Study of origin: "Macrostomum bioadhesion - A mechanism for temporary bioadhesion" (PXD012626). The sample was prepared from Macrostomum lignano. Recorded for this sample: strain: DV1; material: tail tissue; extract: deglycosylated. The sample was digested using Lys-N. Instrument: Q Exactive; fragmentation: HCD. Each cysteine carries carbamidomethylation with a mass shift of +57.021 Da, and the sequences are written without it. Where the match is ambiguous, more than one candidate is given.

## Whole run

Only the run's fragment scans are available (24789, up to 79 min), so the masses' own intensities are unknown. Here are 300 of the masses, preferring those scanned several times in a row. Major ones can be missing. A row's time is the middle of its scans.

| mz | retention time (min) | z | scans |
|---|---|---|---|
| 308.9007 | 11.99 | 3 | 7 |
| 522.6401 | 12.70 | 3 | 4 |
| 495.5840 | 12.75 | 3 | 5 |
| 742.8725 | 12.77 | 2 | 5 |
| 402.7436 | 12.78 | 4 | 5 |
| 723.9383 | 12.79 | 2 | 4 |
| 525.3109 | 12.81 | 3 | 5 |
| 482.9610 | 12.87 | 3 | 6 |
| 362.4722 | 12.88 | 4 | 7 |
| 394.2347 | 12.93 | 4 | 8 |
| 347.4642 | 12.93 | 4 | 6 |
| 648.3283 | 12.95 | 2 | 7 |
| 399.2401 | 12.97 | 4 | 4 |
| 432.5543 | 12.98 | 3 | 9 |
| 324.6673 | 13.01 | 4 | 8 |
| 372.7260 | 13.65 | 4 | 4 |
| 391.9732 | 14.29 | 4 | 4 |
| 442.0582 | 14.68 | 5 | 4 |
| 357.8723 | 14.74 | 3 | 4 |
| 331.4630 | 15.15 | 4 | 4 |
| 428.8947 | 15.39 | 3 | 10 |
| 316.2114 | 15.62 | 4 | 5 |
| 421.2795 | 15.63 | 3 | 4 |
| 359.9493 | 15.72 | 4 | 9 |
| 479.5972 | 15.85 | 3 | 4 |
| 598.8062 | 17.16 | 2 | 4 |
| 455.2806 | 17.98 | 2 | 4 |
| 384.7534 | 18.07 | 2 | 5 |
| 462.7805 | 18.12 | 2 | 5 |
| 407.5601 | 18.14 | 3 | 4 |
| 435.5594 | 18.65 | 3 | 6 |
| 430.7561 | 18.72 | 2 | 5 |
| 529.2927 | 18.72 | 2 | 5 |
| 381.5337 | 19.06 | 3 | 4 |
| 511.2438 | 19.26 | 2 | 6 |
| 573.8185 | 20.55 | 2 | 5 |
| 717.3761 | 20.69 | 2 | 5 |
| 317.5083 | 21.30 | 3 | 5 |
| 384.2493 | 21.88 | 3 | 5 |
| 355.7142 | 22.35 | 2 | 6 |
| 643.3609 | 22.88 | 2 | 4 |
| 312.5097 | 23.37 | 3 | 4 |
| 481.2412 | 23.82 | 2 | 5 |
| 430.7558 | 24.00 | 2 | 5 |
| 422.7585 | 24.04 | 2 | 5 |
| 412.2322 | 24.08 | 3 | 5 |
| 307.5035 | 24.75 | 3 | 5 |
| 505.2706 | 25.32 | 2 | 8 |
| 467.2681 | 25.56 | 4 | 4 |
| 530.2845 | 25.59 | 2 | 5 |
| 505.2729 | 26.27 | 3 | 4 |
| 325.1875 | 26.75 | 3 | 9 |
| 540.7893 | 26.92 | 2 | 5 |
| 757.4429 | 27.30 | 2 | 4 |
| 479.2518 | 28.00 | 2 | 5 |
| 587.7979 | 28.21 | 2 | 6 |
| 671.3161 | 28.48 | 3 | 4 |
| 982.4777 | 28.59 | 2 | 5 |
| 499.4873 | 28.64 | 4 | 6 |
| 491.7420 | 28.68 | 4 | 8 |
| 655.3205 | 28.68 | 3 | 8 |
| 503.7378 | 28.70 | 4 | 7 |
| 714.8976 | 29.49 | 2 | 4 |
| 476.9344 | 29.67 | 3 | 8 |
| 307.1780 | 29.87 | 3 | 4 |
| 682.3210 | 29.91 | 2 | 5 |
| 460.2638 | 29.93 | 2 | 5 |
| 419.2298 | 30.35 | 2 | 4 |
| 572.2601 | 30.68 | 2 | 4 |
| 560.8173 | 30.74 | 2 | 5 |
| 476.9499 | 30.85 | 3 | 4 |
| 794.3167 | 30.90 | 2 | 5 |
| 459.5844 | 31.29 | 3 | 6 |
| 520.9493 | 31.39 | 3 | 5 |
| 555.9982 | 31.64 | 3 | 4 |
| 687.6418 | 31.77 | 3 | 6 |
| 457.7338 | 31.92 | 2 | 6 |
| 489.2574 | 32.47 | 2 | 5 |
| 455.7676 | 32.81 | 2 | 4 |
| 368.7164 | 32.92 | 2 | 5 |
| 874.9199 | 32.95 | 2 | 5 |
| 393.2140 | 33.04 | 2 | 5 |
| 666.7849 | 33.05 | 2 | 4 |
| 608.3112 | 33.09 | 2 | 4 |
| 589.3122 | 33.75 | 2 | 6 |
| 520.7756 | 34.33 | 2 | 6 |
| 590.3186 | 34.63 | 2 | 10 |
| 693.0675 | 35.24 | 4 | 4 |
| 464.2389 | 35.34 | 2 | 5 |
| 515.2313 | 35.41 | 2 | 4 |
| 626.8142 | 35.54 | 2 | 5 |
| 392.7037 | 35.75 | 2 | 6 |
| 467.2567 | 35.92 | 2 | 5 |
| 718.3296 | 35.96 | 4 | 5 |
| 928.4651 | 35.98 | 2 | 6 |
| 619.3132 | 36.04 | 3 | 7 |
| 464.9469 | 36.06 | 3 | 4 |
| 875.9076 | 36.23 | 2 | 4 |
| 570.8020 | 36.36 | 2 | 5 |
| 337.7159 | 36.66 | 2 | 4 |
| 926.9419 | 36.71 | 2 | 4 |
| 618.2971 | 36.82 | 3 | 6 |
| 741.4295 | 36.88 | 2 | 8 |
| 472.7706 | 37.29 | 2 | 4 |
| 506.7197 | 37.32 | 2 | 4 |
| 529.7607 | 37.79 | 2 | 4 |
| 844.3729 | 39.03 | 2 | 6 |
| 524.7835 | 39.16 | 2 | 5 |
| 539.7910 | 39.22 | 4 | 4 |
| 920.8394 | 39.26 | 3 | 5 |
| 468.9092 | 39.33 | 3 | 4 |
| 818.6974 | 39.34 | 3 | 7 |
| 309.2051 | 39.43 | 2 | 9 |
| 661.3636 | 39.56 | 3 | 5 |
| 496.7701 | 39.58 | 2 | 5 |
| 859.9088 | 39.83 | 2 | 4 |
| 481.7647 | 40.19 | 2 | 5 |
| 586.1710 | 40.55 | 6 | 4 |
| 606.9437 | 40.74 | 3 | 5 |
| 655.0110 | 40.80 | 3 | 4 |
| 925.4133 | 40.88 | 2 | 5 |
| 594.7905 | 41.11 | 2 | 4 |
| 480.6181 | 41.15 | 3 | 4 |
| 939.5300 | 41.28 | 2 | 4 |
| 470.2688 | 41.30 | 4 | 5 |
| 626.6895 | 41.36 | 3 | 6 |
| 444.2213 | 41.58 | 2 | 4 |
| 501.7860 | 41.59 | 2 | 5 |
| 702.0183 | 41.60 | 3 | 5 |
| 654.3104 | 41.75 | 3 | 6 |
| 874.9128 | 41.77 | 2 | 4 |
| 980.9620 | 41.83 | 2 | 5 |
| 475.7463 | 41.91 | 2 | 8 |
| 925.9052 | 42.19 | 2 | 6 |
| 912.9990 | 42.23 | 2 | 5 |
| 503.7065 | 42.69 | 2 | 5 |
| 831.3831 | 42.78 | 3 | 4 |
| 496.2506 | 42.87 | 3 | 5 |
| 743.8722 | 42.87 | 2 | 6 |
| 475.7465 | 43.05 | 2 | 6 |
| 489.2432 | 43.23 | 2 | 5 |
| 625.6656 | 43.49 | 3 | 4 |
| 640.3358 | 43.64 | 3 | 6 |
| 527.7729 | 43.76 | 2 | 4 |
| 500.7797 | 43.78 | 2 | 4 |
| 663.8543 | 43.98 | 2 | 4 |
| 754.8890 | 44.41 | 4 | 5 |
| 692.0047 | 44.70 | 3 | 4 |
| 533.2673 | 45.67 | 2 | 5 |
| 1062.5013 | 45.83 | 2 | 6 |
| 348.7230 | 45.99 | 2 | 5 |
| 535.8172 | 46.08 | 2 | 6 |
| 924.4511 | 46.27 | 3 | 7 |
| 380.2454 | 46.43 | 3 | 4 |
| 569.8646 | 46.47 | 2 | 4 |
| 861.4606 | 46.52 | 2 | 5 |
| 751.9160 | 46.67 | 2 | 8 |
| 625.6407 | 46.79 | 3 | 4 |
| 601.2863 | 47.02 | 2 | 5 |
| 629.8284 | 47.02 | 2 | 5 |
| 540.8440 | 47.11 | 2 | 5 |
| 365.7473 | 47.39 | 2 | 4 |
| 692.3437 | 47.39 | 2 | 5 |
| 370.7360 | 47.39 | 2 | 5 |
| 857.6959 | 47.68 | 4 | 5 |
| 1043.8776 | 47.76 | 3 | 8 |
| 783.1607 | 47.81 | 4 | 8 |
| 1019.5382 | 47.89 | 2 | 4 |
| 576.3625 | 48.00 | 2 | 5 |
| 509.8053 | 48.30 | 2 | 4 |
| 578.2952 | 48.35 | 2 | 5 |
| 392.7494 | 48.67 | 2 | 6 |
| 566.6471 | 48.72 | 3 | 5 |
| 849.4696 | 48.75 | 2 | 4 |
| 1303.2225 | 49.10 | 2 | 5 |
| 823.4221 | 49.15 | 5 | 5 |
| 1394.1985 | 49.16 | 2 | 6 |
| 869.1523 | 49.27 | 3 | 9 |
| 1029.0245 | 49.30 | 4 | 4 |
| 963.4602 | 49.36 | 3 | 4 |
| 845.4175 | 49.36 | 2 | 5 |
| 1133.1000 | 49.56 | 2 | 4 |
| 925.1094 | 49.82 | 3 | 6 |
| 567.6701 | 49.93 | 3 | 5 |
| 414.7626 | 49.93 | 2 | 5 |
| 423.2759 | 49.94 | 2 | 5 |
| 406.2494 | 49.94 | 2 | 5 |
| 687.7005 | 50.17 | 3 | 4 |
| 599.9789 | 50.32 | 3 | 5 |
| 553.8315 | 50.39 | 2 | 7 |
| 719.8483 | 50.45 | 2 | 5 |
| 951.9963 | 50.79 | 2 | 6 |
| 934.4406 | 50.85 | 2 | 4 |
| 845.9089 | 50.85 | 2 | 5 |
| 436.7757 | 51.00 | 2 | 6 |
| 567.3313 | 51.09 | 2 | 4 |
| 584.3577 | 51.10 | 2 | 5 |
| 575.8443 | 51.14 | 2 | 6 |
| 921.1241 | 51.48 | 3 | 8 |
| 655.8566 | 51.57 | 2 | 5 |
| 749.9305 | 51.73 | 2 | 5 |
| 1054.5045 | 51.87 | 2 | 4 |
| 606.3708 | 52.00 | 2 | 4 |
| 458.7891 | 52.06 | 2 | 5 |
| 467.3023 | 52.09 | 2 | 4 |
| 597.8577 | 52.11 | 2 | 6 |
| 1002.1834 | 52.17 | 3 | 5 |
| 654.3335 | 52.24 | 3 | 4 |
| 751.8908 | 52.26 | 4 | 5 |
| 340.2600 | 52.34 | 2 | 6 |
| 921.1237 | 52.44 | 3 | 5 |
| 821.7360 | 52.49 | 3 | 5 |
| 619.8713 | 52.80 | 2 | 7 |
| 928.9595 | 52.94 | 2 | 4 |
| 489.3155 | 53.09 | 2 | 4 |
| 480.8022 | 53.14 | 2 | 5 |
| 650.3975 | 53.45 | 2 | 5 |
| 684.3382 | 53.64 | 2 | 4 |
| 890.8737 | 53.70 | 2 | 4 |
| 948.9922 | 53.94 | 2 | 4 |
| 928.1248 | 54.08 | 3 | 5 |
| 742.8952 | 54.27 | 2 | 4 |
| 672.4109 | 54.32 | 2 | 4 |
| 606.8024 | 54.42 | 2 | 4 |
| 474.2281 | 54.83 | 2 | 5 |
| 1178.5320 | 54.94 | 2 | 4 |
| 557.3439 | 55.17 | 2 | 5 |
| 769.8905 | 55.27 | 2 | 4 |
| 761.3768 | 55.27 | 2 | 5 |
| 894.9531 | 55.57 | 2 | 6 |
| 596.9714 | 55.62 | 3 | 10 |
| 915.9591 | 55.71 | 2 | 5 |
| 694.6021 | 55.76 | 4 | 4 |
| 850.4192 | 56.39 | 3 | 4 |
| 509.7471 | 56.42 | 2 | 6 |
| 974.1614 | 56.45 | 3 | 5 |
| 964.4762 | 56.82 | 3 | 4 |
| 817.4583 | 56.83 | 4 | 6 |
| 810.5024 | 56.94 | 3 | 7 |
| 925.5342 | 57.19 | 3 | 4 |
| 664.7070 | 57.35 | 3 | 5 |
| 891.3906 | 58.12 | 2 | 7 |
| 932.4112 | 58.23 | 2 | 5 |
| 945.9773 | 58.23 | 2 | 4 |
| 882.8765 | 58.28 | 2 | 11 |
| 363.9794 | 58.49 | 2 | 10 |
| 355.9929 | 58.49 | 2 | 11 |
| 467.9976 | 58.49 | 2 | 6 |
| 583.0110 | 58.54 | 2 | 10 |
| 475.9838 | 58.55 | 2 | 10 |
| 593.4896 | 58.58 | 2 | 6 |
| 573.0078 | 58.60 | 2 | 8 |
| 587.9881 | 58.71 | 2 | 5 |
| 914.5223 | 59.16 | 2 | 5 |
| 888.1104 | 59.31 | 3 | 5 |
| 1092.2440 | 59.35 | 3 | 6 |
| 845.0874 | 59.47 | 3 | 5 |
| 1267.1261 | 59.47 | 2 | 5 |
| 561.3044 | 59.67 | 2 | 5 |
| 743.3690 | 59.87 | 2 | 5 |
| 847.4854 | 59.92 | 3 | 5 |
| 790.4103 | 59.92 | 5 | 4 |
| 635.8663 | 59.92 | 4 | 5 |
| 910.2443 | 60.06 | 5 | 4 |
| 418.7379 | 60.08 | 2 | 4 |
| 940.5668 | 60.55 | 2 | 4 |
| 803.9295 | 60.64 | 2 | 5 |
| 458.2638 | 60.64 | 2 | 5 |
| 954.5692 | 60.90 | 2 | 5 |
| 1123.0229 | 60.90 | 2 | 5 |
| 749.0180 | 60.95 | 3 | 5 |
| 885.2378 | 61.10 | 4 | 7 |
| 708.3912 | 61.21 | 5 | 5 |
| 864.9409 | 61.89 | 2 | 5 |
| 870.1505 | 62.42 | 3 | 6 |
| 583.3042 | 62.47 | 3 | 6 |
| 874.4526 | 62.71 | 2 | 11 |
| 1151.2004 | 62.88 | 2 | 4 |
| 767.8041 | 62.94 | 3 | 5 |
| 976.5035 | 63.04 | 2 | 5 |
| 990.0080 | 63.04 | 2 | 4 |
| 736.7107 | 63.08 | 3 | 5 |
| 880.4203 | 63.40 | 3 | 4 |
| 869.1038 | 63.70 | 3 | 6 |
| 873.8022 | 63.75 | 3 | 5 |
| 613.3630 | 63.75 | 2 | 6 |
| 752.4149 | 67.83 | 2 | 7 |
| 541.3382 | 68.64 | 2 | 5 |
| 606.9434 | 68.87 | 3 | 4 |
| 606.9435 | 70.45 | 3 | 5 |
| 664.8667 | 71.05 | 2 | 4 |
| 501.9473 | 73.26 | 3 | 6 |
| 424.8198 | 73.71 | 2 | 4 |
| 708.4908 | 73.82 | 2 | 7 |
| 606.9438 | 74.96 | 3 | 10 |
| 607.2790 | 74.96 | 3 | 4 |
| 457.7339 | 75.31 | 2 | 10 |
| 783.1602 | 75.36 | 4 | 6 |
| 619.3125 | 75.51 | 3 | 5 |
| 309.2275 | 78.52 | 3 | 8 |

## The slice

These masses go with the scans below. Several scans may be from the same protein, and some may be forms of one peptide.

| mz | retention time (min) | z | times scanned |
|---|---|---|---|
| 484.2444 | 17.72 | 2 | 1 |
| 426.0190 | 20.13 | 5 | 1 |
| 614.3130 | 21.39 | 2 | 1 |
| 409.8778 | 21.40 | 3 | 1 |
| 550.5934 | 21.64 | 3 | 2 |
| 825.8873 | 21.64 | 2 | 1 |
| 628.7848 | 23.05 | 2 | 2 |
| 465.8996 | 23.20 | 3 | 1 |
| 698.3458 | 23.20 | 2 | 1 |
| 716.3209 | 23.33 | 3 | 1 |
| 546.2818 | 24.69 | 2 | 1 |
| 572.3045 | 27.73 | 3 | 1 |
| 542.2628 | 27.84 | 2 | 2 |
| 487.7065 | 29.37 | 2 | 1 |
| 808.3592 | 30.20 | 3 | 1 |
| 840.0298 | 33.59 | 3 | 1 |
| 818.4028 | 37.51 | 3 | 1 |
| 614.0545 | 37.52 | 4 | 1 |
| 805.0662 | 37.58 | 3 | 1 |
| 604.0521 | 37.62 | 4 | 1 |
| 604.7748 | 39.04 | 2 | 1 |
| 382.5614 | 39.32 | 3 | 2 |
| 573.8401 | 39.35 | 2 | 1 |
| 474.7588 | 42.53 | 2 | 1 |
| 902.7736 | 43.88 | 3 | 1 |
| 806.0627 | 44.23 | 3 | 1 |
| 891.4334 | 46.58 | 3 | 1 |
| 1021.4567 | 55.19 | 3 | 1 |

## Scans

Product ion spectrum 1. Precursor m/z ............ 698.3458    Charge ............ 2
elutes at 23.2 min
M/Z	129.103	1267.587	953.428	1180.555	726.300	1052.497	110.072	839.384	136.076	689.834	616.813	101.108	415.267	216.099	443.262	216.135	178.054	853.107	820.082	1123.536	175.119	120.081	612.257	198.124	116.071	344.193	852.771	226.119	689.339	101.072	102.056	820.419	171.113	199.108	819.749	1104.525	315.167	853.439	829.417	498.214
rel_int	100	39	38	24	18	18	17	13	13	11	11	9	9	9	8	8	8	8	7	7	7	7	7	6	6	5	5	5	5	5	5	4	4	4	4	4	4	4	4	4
Possible identities: {"KSGAVNLNNCRY": 0.99}
Annotated peaks: a1 at 101.108 | imm(Y) at 136.076 | internal AV at 171.113 | b2-H2O at 198.124 | b2-NH3 at 199.108 | internal SGA at 216.099 | b2 at 216.135 | internal SGAV at 315.167 | b4 at 344.193 | a5 at 415.267 | b5 at 443.262 | y3 at 498.214 | y4 at 612.257 | p-H2O²⁺ at 689.339 | p-NH3²⁺ at 689.834 | y5 at 726.300 | y6 at 839.384 | y7 at 953.428 | y8 at 1052.497 | y9 at 1123.536 | y10 at 1180.555 | y11 at 1267.587

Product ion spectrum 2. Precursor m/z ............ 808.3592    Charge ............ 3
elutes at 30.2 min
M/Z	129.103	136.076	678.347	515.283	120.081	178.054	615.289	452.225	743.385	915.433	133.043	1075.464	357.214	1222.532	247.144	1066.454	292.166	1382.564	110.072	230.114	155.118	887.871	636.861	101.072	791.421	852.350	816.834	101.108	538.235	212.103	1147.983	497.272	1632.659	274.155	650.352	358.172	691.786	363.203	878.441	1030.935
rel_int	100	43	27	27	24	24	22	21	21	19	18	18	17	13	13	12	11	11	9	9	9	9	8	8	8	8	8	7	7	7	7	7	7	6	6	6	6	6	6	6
Possible identities: {"KYAGTQAASYCFCGDKYGRYG": 0.99}
Annotated peaks: imm(Q) at 101.072 | a1 at 101.108 | imm(F) at 120.081 | imm(C(cam)) at 133.043 | imm(Y) at 136.076 | internal TQ-H2O at 212.103 | internal TQ at 230.114 | b2-H2O at 274.155 | b2 at 292.166 | internal AGTQ at 358.172 | b3 at 363.203 | y4 at 452.225 | y9²⁺ at 538.235 | y5 at 615.289 | y11²⁺ at 691.786 | y6 at 743.385 | y13²⁺ at 816.834 | y14²⁺ at 852.350 | b9 at 878.441 | y15²⁺ at 887.871 | y8 at 915.433 | y18²⁺ at 1030.935 | y19²⁺ at 1066.454 | y9 at 1075.464 | y20²⁺ at 1147.983 | y10 at 1222.532 | y11 at 1382.564 | y13 at 1632.659

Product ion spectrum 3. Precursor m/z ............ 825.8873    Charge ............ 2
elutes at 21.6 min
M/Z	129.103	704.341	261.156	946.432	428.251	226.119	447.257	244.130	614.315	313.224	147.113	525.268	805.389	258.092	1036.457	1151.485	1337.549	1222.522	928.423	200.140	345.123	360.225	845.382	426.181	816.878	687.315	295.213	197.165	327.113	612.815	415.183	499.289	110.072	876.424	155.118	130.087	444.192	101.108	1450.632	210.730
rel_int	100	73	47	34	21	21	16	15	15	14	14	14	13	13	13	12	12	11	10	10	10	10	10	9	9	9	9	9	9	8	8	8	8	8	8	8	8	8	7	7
Possible identities: {"KALDADCATPCSVNK via the M+1 peak": 0.99}
Annotated peaks: a1 at 101.108 | y1-H2O at 129.103 | y1-NH3 at 130.087 | y1 at 147.113 | b2 at 200.140 | y2-NH3 at 244.130 | internal PC at 258.092 | y2 at 261.156 | b3-H2O at 295.213 | b3 at 313.224 | internal PCS-H2O at 327.113 | internal PCS at 345.123 | y3 at 360.225 | internal LDAD at 415.183 | b4 at 428.251 | internal PCSV at 444.192 | y4 at 447.257 | b5 at 499.289 | b6 at 614.315 | y6-NH3 at 687.315 | y6 at 704.341 | y7 at 805.389 | p-NH3²⁺ at 816.878 | b8 at 845.382 | y8 at 876.424 | b9-H2O at 928.423 | b9 at 946.432 | y9 at 1036.457 | y10 at 1151.485 | y11 at 1222.522 | y12 at 1337.549 | y13 at 1450.632

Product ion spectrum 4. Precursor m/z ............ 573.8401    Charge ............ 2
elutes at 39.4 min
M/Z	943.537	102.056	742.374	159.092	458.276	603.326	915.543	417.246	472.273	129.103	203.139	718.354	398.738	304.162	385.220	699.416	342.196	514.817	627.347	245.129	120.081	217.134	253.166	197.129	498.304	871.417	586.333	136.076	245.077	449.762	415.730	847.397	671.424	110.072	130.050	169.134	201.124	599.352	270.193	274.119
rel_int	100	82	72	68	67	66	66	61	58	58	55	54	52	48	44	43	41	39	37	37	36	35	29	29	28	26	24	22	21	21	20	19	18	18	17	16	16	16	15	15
Possible identities: {"KSVRDLPFLA via the M+1 peak": 0.90}
Annotated peaks: imm(F) at 120.081 | y2 at 203.139 | internal RDL at 385.220 | b7²⁺ at 398.738 | b8²⁺ at 472.273 | b5 at 586.333 | a6 at 671.424 | b6 at 699.416 | a8 at 915.543 | b8 at 943.537

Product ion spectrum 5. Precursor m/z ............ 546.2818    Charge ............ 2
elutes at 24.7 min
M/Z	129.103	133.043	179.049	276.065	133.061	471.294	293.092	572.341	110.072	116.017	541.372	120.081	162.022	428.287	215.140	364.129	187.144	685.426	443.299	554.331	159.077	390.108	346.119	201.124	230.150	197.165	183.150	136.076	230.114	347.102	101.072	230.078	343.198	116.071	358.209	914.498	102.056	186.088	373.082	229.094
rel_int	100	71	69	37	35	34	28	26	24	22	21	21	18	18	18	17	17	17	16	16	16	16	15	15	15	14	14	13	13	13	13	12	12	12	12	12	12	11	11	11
Possible identities: {"KTGAITLNNC": 0.99}
Annotated peaks: imm(C(cam)) at 133.043 | y1 at 179.049 | internal TGA at 230.114 | b2 at 230.150 | y2-NH3 at 276.065 | y2 at 293.092 | internal TGAI at 343.198 | b4 at 358.209 | y3-NH3 at 390.108 | a5 at 443.299 | b5 at 471.294 | b6-H2O at 554.331 | b6 at 572.341 | b7 at 685.426

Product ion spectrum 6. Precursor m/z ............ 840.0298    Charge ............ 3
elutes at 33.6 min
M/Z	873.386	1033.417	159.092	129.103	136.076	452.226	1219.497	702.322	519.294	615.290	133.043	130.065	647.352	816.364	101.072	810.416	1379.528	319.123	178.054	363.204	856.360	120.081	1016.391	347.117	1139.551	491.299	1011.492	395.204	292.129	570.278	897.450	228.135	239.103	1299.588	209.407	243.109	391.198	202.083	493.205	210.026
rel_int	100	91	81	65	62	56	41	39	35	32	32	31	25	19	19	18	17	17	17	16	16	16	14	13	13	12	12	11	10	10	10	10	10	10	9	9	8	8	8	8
Possible identities: {"KYAGVQYSNQCWCGNSYGRYG": 0.99}
Annotated peaks: imm(Q) at 101.072 | imm(C(cam)) at 133.043 | imm(Y) at 136.076 | imm(W) at 159.092 | internal SN at 202.083 | internal VQ at 228.135 | y2 at 239.103 | internal NQ at 243.109 | internal QY at 292.129 | internal CW-CO at 319.123 | internal CW at 347.117 | b3 at 363.204 | internal VQY at 391.198 | y3 at 395.204 | y4 at 452.226 | a5 at 491.299 | internal QYSN at 493.205 | b5 at 519.294 | b10²⁺ at 570.278 | y5 at 615.290 | b6 at 647.352 | y6 at 702.322 | b7 at 810.416 | y7 at 816.364 | y8-NH3 at 856.360 | y8 at 873.386 | b8 at 897.450 | b9 at 1011.492 | y9-NH3 at 1016.391 | y9 at 1033.417 | b10 at 1139.551 | y10 at 1219.497 | b11 at 1299.588 | y11 at 1379.528

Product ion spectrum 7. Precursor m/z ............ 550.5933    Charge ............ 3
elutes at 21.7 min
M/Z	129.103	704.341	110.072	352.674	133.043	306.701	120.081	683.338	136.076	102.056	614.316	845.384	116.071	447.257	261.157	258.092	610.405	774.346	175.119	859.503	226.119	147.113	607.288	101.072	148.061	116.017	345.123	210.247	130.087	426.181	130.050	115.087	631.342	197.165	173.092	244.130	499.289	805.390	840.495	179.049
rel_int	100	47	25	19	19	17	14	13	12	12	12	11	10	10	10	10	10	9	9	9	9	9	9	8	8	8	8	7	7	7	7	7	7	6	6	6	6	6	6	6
Possible identities: {"KALDADCATPCSVNK": 0.99}
Annotated peaks: y1-H2O at 129.103 | y1-NH3 at 130.087 | imm(C(cam)) at 133.043 | y1 at 147.113 | y2-NH3 at 244.130 | y2 at 261.157 | internal PCS at 345.123 | y6²⁺ at 352.674 | y4 at 447.257 | b5 at 499.289 | y5 at 607.288 | b6 at 614.316 | y6 at 704.341 | b7 at 774.346 | y7 at 805.390 | b8 at 845.384

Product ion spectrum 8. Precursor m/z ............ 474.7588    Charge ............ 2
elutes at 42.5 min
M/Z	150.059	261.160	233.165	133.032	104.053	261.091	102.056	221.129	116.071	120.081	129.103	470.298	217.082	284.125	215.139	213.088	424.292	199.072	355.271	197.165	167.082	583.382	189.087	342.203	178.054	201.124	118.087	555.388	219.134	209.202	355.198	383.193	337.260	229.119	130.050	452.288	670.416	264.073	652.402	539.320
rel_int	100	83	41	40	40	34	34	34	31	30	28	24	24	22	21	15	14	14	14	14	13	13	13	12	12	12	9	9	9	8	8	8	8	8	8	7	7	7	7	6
Possible identities: {"KLLDISEM": 0.99}
Annotated peaks: imm(E) at 102.056 | imm(M) at 104.053 | y1 at 150.059 | y2-H2O at 261.091 | b3-H2O at 337.260 | internal LLD at 342.203 | b3 at 355.271 | b4-H2O at 452.288 | b4 at 470.298 | a5 at 555.388 | b5 at 583.382 | b6-H2O at 652.402 | b6 at 670.416

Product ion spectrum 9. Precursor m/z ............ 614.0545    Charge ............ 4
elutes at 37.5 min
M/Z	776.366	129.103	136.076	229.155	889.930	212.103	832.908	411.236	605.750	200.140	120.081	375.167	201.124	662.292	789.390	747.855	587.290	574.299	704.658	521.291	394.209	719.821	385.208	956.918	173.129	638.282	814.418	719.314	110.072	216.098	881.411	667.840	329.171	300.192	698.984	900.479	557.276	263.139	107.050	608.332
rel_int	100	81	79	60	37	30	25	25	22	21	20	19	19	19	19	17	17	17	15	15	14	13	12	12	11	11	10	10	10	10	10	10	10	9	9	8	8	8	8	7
Possible identities: {"KAPNYTNLGCYRDTGERDLPL": 0.99}
Annotated peaks: imm(Y) at 136.076 | b2 at 200.140 | internal PN at 212.103 | internal TN at 216.098 | y2 at 229.155 | b6-H2O²⁺ at 329.171 | internal PNY at 375.167 | b4-NH3 at 394.209 | b4 at 411.236 | b5-NH3 at 557.276 | b5 at 574.299 | y11²⁺ at 667.840 | b18³⁺ at 704.658 | y12²⁺ at 747.855 | y13²⁺ at 776.366 | b7 at 789.390 | y14²⁺ at 832.908 | y15-NH3²⁺ at 881.411 | y15²⁺ at 889.930 | y8 at 900.479

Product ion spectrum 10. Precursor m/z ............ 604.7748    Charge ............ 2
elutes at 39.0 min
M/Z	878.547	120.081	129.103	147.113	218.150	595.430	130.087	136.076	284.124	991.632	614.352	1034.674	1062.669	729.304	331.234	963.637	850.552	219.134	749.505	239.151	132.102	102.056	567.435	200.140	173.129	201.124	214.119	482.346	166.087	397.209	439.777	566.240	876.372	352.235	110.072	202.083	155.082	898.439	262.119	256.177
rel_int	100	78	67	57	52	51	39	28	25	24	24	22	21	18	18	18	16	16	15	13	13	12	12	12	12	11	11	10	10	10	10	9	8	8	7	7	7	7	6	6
Possible identities: {"KCGGYYFNSI": 0.98}
Annotated peaks: imm(F) at 120.081 | y1 at 132.102 | imm(Y) at 136.076 | y2-H2O at 201.124 | y2 at 219.134 | b5 at 566.240 | b6 at 729.304 | b7 at 876.372

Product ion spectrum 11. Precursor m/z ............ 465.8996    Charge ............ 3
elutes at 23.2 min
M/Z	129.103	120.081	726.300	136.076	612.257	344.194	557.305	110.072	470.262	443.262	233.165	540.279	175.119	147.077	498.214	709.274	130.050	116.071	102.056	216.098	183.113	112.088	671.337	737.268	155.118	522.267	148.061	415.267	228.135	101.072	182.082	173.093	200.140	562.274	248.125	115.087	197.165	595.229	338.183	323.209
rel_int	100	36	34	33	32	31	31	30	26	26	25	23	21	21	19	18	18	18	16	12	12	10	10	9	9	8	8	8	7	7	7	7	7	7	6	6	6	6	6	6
Same neutral mass as scan 1, at another charge and at about the same time. Recurring here: that scan's b4, b5, y3, y4 and y5.
Possible identities: {"KSGAVNLNNCRY": 0.99}
Annotated peaks: imm(R-NH3) at 112.088 | imm(Y) at 136.076 | y1 at 182.082 | internal SGA at 216.098 | internal GAV at 228.135 | y2 at 338.183 | b4 at 344.194 | a5 at 415.267 | b5 at 443.262 | y3 at 498.214 | b6-NH3 at 540.279 | b6 at 557.305 | y9²⁺ at 562.274 | y4-NH3 at 595.229 | y4 at 612.257 | y5-NH3 at 709.274 | y5 at 726.300

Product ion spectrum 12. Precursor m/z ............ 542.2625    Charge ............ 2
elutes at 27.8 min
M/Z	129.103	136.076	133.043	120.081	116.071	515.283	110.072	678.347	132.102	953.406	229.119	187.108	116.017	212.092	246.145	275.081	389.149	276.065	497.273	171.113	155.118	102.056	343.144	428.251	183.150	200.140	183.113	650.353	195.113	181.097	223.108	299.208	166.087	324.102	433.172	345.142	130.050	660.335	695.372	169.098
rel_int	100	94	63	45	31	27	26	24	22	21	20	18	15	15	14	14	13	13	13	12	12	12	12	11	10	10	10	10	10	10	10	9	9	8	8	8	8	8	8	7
Possible identities: {"KVAESYCNL": 0.98}
Annotated peaks: imm(E) at 102.056 | y1 at 132.102 | imm(C(cam)) at 133.043 | imm(Y) at 136.076 | y2-NH3 at 229.119 | y2 at 246.145 | b3 at 299.208 | y3-NH3 at 389.149 | b4 at 428.251 | b5-H2O at 497.273 | b5 at 515.283 | a6 at 650.353 | b6-H2O at 660.335 | b6 at 678.347

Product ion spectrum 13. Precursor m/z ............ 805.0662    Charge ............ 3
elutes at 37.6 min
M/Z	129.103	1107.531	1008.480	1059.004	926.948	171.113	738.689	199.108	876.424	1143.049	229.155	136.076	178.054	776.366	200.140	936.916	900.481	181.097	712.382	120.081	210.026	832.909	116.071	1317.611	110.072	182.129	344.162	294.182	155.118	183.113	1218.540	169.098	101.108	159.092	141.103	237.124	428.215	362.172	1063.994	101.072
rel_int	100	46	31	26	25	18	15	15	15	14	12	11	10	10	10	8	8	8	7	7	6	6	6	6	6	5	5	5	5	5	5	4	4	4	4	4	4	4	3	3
Possible identities: {"KAPTYTSLGCYRDTGERDLPL": 0.99}
Annotated peaks: a1 at 101.108 | imm(Y) at 136.076 | internal AP-CO at 141.103 | internal AP at 169.098 | internal LG at 171.113 | internal PT-H2O at 181.097 | b2-H2O at 182.129 | b2-NH3 at 183.113 | internal PT at 199.108 | b2 at 200.140 | y2 at 229.155 | internal PTY-H2O at 344.162 | internal PTY at 362.172 | y19³⁺ at 738.689 | y13²⁺ at 776.366 | y14²⁺ at 832.909 | y15²⁺ at 876.424 | y8 at 900.481 | y16²⁺ at 926.948 | y17²⁺ at 1008.480 | y18²⁺ at 1059.004 | y19²⁺ at 1107.531 | y20²⁺ at 1143.049

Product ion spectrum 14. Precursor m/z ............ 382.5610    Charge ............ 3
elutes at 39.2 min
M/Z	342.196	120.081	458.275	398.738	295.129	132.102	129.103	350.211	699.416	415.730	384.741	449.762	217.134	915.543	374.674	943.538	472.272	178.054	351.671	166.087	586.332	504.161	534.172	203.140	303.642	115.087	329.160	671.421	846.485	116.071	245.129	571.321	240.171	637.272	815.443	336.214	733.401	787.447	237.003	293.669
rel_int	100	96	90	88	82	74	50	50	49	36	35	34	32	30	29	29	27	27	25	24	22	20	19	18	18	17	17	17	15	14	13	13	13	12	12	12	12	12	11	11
Possible identities: {"KSVRDLPFLA": 0.90}
Annotated peaks: imm(F) at 120.081 | y2 at 203.140 | b5²⁺ at 293.669 | y3 at 350.211 | b7²⁺ at 398.738 | b8²⁺ at 472.272 | b5 at 586.332 | a6 at 671.421 | b6 at 699.416 | a8 at 915.543 | b8 at 943.538

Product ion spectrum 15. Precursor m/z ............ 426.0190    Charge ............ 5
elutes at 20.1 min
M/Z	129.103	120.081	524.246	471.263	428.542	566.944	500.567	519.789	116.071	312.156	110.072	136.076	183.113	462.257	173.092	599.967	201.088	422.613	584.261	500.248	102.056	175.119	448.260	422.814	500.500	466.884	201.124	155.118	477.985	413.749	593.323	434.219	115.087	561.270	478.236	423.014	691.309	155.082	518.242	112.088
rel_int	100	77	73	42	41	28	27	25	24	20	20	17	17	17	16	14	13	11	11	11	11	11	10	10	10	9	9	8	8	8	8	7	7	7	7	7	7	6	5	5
Possible identities: {"KAEVKATDVYRCRDVCR": 0.99}
Annotated peaks: imm(E) at 102.056 | imm(R-NH3) at 112.088 | imm(Y) at 136.076 | y1 at 175.119 | b2-NH3 at 183.113 | b3-NH3 at 312.156 | p-NH3⁵⁺ at 422.613 | p-NH3⁵⁺+i at 422.814 | p-NH3⁵⁺+2i at 423.014 | y9³⁺ at 428.542 | y3 at 434.219 | y10³⁺ at 466.884 | y11³⁺ at 500.567 | y12³⁺ at 524.246 | y13³⁺ at 566.944 | y8-NH3²⁺ at 584.261 | y14³⁺ at 599.967 | y10-NH3²⁺ at 691.309

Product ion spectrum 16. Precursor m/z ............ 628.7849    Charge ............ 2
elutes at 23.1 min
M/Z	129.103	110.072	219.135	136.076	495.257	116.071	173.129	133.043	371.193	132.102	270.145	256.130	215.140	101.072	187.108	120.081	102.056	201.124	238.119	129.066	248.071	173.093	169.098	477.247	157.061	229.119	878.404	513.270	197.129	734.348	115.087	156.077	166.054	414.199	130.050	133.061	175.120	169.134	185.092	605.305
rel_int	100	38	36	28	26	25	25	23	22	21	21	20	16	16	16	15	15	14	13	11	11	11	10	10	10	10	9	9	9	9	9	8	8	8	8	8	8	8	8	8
Possible identities: {"KYGQGAEGSCSI": 0.99}
Annotated peaks: imm(Q) at 101.072 | imm(E) at 102.056 | y1 at 132.102 | imm(C(cam)) at 133.043 | imm(Y) at 136.076 | y2-H2O at 201.124 | y2 at 219.135 | b4 at 477.247 | b6 at 605.305 | b7 at 734.348 | b9 at 878.404

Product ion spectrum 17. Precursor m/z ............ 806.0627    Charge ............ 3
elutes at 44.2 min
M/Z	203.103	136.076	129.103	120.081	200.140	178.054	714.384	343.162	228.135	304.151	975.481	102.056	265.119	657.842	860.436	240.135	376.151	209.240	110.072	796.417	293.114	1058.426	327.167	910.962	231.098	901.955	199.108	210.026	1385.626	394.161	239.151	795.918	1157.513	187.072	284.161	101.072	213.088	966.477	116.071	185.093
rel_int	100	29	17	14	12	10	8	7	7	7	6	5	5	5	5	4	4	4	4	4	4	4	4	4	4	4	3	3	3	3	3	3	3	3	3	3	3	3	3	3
Possible identities: {"KQICGGTWRNLIYETEYTPS": 0.90}
Annotated peaks: imm(Q) at 101.072 | imm(E) at 102.056 | imm(Y) at 136.076 | y2-H2O at 185.093 | internal TP at 199.108 | internal NL-CO at 200.140 | y2 at 203.103 | internal ET-H2O at 213.088 | internal NL at 228.135 | internal ET at 231.098 | b2-H2O at 239.151 | b2-NH3 at 240.135 | internal YT at 265.119 | internal YE at 293.114 | y3 at 304.151 | internal YET-H2O at 376.151 | internal YET at 394.161 | b11²⁺ at 657.842 | b12²⁺ at 714.384 | b13²⁺ at 795.918 | b13²⁺+i at 796.417 | b14²⁺ at 860.436 | b15-H2O²⁺ at 901.955 | b15²⁺ at 910.962 | b16-H2O²⁺ at 966.477 | b16²⁺ at 975.481

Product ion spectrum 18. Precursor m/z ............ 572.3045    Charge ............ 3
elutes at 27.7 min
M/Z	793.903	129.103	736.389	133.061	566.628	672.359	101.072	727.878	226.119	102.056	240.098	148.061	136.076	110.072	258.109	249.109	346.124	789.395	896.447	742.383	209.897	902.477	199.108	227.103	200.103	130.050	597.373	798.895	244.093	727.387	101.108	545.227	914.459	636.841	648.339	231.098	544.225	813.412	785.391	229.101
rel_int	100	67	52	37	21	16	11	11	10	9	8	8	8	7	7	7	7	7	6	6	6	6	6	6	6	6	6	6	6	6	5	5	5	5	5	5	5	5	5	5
Possible identities: {"KDQAVRDLTERPMVG": 0.90}
Annotated peaks: imm(Q) at 101.072 | a1 at 101.108 | imm(E) at 102.056 | internal QA at 200.103 | b2-H2O at 226.119 | b2-NH3 at 227.103 | internal PM at 229.101 | internal TE at 231.098 | internal DQ at 244.093 | p-NH3³⁺ at 566.628 | y11²⁺ at 636.841 | b11-NH3²⁺ at 648.339 | y12²⁺ at 672.359 | y13-H2O²⁺ at 727.387 | y13-NH3²⁺ at 727.878 | y13²⁺ at 736.389 | y14-NH3²⁺ at 785.391 | y7 at 789.395 | y14²⁺ at 793.903 | y8 at 902.477

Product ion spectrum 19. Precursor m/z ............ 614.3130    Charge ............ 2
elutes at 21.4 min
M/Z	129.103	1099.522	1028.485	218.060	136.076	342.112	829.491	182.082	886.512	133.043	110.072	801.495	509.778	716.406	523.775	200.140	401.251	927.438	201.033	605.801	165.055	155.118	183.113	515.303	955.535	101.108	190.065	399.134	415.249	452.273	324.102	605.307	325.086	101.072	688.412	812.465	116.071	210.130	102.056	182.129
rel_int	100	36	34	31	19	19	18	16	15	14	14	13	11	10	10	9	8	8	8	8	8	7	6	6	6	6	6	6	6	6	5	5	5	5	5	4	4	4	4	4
Possible identities: {"KATSRTAIGCY": 0.99}
Annotated peaks: a1 at 101.108 | imm(C(cam)) at 133.043 | imm(Y) at 136.076 | y1 at 182.082 | b2-H2O at 182.129 | b2-NH3 at 183.113 | internal GC-CO at 190.065 | b2 at 200.140 | internal GC at 218.060 | y2-H2O at 324.102 | y2 at 342.112 | y3 at 399.134 | b8²⁺ at 415.249 | b10²⁺ at 523.775 | p-H2O²⁺ at 605.307 | p-NH3²⁺ at 605.801 | a7 at 688.412 | b7 at 716.406 | a8 at 801.495 | b8-NH3 at 812.465 | b8 at 829.491 | b9 at 886.512 | y8 at 927.438 | y9 at 1028.485 | y10 at 1099.522

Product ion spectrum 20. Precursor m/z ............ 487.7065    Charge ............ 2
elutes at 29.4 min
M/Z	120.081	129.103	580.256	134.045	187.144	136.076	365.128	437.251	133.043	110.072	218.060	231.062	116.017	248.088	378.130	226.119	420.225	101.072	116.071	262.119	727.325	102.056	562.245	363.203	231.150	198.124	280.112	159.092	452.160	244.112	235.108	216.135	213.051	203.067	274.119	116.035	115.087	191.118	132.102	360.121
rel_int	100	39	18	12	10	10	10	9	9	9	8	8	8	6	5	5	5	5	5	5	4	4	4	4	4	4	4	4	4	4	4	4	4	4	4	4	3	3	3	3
Possible identities: {"KSFGCFND": 0.99}
Annotated peaks: y1-H2O at 116.035 | imm(F) at 120.081 | imm(C(cam)) at 133.043 | y1 at 134.045 | b2-H2O at 198.124 | b2 at 216.135 | internal GC at 218.060 | y2-NH3 at 231.062 | internal SF at 235.108 | y2 at 248.088 | internal FN at 262.119 | b3 at 363.203 | internal FGC at 365.128 | y3-NH3 at 378.130 | b4 at 420.225 | internal SFGC at 452.160 | b5-H2O at 562.245 | b5 at 580.256 | b6 at 727.325

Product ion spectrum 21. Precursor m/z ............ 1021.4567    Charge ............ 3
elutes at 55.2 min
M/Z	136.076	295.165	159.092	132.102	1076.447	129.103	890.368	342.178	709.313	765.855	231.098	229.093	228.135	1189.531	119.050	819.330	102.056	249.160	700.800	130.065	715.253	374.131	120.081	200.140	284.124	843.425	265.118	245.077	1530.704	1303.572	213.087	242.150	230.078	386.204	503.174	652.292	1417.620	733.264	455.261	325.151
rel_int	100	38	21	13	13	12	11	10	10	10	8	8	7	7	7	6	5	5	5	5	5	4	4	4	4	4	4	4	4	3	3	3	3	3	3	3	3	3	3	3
Possible identities: {"KEQTCGDAWLNNIYATGIGSNDETEYI": 0.90}
Annotated peaks: imm(E) at 102.056 | y1 at 132.102 | imm(Y) at 136.076 | imm(W) at 159.092 | internal LN-CO at 200.140 | internal ET-H2O at 213.087 | internal LN at 228.135 | internal NN at 229.093 | internal ND at 230.078 | internal ET at 231.098 | internal DE at 245.077 | y2 at 295.165 | internal LNN at 342.178 | internal GSND at 374.131 | b3 at 386.204 | internal LNNI at 455.261 | b11²⁺ at 652.292 | b12-NH3²⁺ at 700.800 | b12²⁺ at 709.313 | b13²⁺ at 765.855 | b7 at 819.330 | b8 at 890.368 | b9 at 1076.447 | b10 at 1189.531 | b11 at 1303.572 | b12 at 1417.620 | b13 at 1530.704

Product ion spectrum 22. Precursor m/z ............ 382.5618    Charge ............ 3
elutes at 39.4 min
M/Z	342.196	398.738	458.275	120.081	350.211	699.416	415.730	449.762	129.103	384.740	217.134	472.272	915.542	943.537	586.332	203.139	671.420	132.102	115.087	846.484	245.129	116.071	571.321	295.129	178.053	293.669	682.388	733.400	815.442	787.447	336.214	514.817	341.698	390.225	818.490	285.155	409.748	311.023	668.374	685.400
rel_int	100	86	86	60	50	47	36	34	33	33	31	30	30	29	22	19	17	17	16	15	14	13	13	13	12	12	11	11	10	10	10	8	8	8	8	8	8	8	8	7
Same precursor as scan 14 and at about the same time. Recurring here: that scan's b5, b5²⁺, b6, b7²⁺, b8, b8²⁺, y2 and y3.
Possible identities: {"KSVRDLPFLA": 0.90}
Annotated peaks: imm(F) at 120.081 | y2 at 203.139 | b5-NH3²⁺ at 285.155 | b5²⁺ at 293.669 | b6-NH3²⁺ at 341.698 | y3 at 350.211 | b7-NH3²⁺ at 390.225 | b7²⁺ at 398.738 | b8²⁺ at 472.272 | b5 at 586.332 | a6 at 671.420 | b6-NH3 at 682.388 | b6 at 699.416 | a8 at 915.542 | b8 at 943.537

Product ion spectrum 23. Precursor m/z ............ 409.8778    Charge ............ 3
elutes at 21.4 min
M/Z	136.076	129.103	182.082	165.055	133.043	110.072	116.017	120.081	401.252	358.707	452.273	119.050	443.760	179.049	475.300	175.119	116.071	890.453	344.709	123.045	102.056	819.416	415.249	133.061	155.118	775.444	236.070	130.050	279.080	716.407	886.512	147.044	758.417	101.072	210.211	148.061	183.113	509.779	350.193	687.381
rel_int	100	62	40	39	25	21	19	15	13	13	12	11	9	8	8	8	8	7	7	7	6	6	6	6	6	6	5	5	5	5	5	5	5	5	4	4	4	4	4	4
The same neutral mass as scan 19, at another charge and at about the same time. Recurring here: that scan's b7, b8²⁺, b9 and y1.
Possible identities: {"KATSRTAIGCY": 0.90}
Annotated peaks: imm(C(cam)) at 133.043 | imm(Y) at 136.076 | y1 at 182.082 | b2-NH3 at 183.113 | b7-NH3²⁺ at 350.193 | b7²⁺ at 358.707 | b8²⁺ at 415.249 | b9²⁺ at 443.760 | b7 at 716.407 | b9 at 886.512

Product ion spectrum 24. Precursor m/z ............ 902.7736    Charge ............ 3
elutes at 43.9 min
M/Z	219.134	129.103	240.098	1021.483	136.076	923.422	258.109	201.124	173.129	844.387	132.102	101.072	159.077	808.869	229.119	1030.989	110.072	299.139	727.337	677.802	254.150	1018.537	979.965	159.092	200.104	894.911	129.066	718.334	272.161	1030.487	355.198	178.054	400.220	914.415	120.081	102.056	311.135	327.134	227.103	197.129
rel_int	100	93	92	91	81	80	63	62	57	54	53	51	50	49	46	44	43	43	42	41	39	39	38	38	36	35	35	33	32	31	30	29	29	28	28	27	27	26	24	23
Possible identities: {"KEQICGGGWHNSVYATGLTVEQASL via the M+1 peak": 0.90}
Annotated peaks: imm(Q) at 101.072 | imm(E) at 102.056 | imm(H) at 110.072 | y1 at 132.102 | imm(Y) at 136.076 | internal TG at 159.077 | imm(W) at 159.092 | internal QA at 200.104 | y2-H2O at 201.124 | y2 at 219.134 | internal VE at 229.119 | internal EQ-H2O at 240.098 | internal EQ at 258.109 | y3-H2O at 272.161 | y4-H2O at 400.220 | b12²⁺ at 677.802 | b13-H2O²⁺ at 718.334 | b13²⁺ at 727.337 | b14²⁺ at 808.869 | b15²⁺ at 844.387 | b16²⁺ at 894.911 | b17-H2O²⁺ at 914.415 | b17²⁺ at 923.422 | b18²⁺ at 979.965 | y10 at 1018.537 | b19-H2O²⁺ at 1021.483 | b19²⁺ at 1030.487 | b19²⁺+i at 1030.989

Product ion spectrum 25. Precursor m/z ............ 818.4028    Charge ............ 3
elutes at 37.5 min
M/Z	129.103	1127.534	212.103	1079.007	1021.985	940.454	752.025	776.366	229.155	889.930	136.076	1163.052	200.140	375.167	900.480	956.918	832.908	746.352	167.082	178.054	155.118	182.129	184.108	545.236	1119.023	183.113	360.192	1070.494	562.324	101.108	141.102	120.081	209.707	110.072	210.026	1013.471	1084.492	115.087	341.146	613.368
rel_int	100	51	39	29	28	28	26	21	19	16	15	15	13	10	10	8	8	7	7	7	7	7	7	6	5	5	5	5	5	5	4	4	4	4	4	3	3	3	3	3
The same neutral mass as scan 9, at another charge and at about the same time. Shared peaks include scan 9's b2, y2, y8, y13²⁺, y14²⁺ and y15²⁺.
Possible identities: {"KAPNYTNLGCYRDTGERDLPL": 0.99}
Annotated peaks: a1 at 101.108 | imm(Y) at 136.076 | b2-H2O at 182.129 | b2-NH3 at 183.113 | internal PN-CO at 184.108 | b2 at 200.140 | internal PN at 212.103 | y2 at 229.155 | internal PNY at 375.167 | y5 at 613.368 | y19³⁺ at 752.025 | y13²⁺ at 776.366 | y14²⁺ at 832.908 | y15²⁺ at 889.930 | y8 at 900.480 | y16²⁺ at 940.454 | y17-NH3²⁺ at 1013.471 | y17²⁺ at 1021.985 | y18-NH3²⁺ at 1070.494 | y18²⁺ at 1079.007 | y19-NH3²⁺ at 1119.023 | y19²⁺ at 1127.534 | y20²⁺ at 1163.052

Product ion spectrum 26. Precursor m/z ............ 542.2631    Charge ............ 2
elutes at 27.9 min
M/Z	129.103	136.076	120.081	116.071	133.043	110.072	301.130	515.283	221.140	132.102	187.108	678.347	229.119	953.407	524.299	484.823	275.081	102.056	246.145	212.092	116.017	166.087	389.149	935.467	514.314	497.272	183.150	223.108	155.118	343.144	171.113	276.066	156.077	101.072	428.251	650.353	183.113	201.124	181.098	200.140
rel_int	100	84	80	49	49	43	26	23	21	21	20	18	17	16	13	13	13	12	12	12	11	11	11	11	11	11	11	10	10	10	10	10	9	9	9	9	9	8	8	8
The same precursor as scan 12 and at about the same time. Shared peaks include scan 12's b4, b5, b6, y1 and y2.
Possible identities: {"KVAESYCNL": 0.98}
Annotated peaks: imm(E) at 102.056 | y1 at 132.102 | imm(C(cam)) at 133.043 | imm(Y) at 136.076 | y2-NH3 at 229.119 | y2 at 246.145 | y3-NH3 at 389.149 | b4 at 428.251 | b5-H2O at 497.272 | b5 at 515.283 | a6 at 650.353 | b6 at 678.347

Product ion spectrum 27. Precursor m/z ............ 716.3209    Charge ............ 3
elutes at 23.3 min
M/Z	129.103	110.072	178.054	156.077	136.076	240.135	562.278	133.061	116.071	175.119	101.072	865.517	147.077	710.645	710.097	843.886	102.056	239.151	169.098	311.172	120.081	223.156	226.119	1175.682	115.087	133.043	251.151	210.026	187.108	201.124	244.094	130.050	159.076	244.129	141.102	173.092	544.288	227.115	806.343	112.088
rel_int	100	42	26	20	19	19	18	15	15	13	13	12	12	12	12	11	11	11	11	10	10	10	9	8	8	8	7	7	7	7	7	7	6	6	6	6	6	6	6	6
Possible identities: {"CGDKYNRYGQVEDVRCQ": 0.90}
Annotated peaks: imm(Q) at 101.072 | imm(E) at 102.056 | imm(R-NH3) at 112.088 | y1-NH3 at 130.050 | a1 at 133.043 | imm(Y) at 136.076 | y1 at 147.077 | y4 at 562.278 | p-NH3³⁺ at 710.645 | y6 at 806.343 | y13²⁺ at 843.886

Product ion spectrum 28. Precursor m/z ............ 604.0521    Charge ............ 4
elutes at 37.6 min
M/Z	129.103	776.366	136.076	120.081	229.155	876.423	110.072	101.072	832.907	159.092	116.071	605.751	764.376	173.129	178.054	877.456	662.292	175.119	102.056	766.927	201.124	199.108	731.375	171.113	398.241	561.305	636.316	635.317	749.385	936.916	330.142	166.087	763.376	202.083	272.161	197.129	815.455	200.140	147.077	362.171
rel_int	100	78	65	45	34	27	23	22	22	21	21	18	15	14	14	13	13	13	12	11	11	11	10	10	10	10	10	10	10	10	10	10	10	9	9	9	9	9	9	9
The same neutral mass as scan 13, in a different charge state and at about the same time. Shared peaks include scan 13's b2, y2, y13²⁺, y14²⁺ and y15²⁺.
Possible identities: {"KAPTYTSLGCYRDTGERDLPL": 0.90}
Annotated peaks: imm(E) at 102.056 | imm(Y) at 136.076 | b2 at 200.140 | y2 at 229.155 | internal PTY at 362.171 | b4 at 398.241 | b5 at 561.305 | b7-H2O at 731.375 | b7 at 749.385 | y13²⁺ at 776.366 | y14²⁺ at 832.907 | y15²⁺ at 876.423

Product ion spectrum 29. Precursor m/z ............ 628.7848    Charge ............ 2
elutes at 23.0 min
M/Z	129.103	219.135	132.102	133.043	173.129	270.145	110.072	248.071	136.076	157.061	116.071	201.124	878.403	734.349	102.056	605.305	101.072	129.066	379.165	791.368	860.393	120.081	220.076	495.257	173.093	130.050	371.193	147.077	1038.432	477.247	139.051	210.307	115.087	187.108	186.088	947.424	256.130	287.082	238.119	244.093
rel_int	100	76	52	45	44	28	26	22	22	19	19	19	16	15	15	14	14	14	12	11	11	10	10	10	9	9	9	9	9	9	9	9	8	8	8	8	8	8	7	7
The same precursor as scan 16 and at about the same time. The peaks in common include that scan's b4, b6, b7, b9, y1 and y2.
Possible identities: {"KYGQGAEGSCSI": 0.99}
Annotated peaks: imm(Q) at 101.072 | imm(E) at 102.056 | y1 at 132.102 | imm(C(cam)) at 133.043 | imm(Y) at 136.076 | y2-H2O at 201.124 | y2 at 219.135 | y3 at 379.165 | b4 at 477.247 | b6 at 605.305 | b7 at 734.349 | b8 at 791.368 | b9-H2O at 860.393 | b9 at 878.403 | b10 at 1038.432

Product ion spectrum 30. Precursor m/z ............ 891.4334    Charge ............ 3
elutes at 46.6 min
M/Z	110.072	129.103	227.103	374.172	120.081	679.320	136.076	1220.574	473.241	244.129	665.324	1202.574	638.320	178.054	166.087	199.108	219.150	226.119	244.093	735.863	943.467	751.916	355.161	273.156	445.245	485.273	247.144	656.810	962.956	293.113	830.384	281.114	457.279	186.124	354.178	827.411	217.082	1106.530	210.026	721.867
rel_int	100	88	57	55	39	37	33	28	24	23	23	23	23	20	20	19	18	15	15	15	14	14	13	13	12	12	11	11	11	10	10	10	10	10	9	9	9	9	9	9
Possible identities: {"KDQICGGALYNHIYESGKPEFVF": 0.90}
Annotated peaks: imm(H) at 110.072 | imm(F) at 120.081 | imm(Y) at 136.076 | y1 at 166.087 | internal GK at 186.124 | internal ES at 217.082 | b2-H2O at 226.119 | b2-NH3 at 227.103 | internal DQ at 244.093 | b2 at 244.129 | y2-H2O at 247.144 | internal SGK at 273.156 | internal YE at 293.113 | b3-H2O at 354.178 | b3-NH3 at 355.161 | internal PEF at 374.172 | a4 at 457.279 | internal PEFV at 473.241 | b4 at 485.273 | y5 at 638.320 | b12²⁺ at 679.320 | b13²⁺ at 735.863 | b8 at 830.384 | b9 at 943.467 | b10 at 1106.530 | y10 at 1202.574 | b11 at 1220.574

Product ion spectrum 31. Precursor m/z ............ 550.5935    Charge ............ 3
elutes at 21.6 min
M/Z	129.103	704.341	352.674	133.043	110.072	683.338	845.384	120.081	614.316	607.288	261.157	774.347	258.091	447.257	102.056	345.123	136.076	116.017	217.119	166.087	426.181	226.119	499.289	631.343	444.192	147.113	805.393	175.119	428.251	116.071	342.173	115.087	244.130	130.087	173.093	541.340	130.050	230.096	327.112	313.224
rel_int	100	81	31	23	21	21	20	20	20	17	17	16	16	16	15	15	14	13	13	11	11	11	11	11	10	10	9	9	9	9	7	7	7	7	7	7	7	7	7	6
The same precursor as scan 7 and at about the same time. Shared peaks include scan 7's b8, y1, y2, y4, y5, y6, y6²⁺ and y7.
Possible identities: {"KALDADCATPCSVNK": 0.99}
Annotated peaks: y1-H2O at 129.103 | y1-NH3 at 130.087 | imm(C(cam)) at 133.043 | y1 at 147.113 | internal AT at 173.093 | internal PC-CO at 230.096 | y2-NH3 at 244.130 | internal PC at 258.091 | y2 at 261.157 | b3 at 313.224 | internal PCS-H2O at 327.112 | internal PCS at 345.123 | y6²⁺ at 352.674 | b4 at 428.251 | internal PCSV at 444.192 | y4 at 447.257 | b5 at 499.289 | y5 at 607.288 | b6 at 614.316 | y6 at 704.341 | b7 at 774.347 | y7 at 805.393 | b8 at 845.384

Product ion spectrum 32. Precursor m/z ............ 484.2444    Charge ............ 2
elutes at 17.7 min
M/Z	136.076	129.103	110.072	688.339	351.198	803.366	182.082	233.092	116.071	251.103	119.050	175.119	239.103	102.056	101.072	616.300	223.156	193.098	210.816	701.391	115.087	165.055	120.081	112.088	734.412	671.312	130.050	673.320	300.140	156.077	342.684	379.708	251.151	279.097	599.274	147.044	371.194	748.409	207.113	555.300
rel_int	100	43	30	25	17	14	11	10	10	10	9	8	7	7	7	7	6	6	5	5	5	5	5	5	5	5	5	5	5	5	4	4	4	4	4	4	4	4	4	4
Possible identities: {"KRCGNLGY": 0.75}
Annotated peaks: imm(R-NH3) at 112.088 | imm(Y) at 136.076 | y1 at 182.082 | y2 at 239.103 | b5-NH3²⁺ at 300.140 | b5-NH3 at 599.274 | b5 at 616.300

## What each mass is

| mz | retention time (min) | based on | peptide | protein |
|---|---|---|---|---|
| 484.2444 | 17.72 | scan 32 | KRCGNLGY (uncertain) | WSC domain-containing protein (A0A267G580), if the peptide is right |
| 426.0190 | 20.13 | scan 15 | KAEVKATDVYRCRDVCR | WSC domain-containing protein (A0A267G580) |
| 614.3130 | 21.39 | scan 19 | KATSRTAIGCY | WSC domain-containing protein (A0A267G580) |
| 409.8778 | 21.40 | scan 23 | KATSRTAIGCY | WSC domain-containing protein (A0A267G580) |
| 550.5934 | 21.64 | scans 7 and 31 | KALDADCATPCSVNK | WSC domain-containing protein (A0A267G580) |
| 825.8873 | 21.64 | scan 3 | KALDADCATPCSVNK via the M+1 peak | WSC domain-containing protein (A0A267G580) |
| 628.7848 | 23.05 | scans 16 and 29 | KYGQGAEGSCSI | WSC domain-containing protein (A0A267G580) |
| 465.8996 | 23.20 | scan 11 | KSGAVNLNNCRY | WSC domain-containing protein (A0A267G580) |
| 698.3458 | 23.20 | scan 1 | KSGAVNLNNCRY | WSC domain-containing protein (A0A267G580) |
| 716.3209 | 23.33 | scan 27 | CGDKYNRYGQVEDVRCQ | WSC domain-containing protein (A0A267G580) |
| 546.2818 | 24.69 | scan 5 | KTGAITLNNC | WSC domain-containing protein (A0A267G580) |
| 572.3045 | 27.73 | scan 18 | KDQAVRDLTERPMVG | WSC domain-containing protein (A0A267G580) |
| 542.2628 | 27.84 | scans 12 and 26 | KVAESYCNL | WSC domain-containing protein (A0A267G580) |
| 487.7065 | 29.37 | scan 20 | KSFGCFND | WSC domain-containing protein (A0A267G580) |
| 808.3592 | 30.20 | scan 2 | KYAGTQAASYCFCGDKYGRYG | WSC domain-containing protein (A0A267G580) |
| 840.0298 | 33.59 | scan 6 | KYAGVQYSNQCWCGNSYGRYG | WSC domain-containing protein (A0A267G580) |
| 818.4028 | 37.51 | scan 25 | KAPNYTNLGCYRDTGERDLPL | a variant or close relative of WSC domain-containing protein (A0A267G580) |
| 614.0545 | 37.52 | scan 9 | KAPNYTNLGCYRDTGERDLPL | a variant or close relative of WSC domain-containing protein (A0A267G580) |
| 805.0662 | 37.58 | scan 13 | KAPTYTSLGCYRDTGERDLPL | WSC domain-containing protein (A0A267G580) |
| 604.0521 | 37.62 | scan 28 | KAPTYTSLGCYRDTGERDLPL | WSC domain-containing protein (A0A267G580) |
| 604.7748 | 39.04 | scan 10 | KCGGYYFNSI | WSC domain-containing protein (A0A267G580) |
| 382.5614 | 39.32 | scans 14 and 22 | KSVRDLPFLA | WSC domain-containing protein (A0A267G580) |
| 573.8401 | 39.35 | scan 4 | KSVRDLPFLA via the M+1 peak | WSC domain-containing protein (A0A267G580) |
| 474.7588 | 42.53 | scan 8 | KLLDISEM | WSC domain-containing protein (A0A267G580) |
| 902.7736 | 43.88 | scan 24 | KEQICGGGWHNSVYATGLTVEQASL via the M+1 peak | WSC domain-containing protein (A0A267G580) |
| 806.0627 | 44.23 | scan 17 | KQICGGTWRNLIYETEYTPS | WSC domain-containing protein (A0A267G580) |
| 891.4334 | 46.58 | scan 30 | KDQICGGALYNHIYESGKPEFVF | WSC domain-containing protein (A0A267G580) |
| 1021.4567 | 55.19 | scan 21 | KEQTCGDAWLNNIYATGIGSNDETEYI | WSC domain-containing protein (A0A267G580) |

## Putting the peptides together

- Scans 1, 2, 3, 4, 5, 6, 7, 8, 9, 10, 11, 12, 13, 14, 15, 16, 17, 18, 19, 20, 21, 22, 23, 24, 25, 26, 27, 28, 29, 30 and 31: 21 peptides of WSC domain-containing protein (BOX15_Mlig032065g1, A0A267G580) or of its close relatives. Scan 32 may belong here too.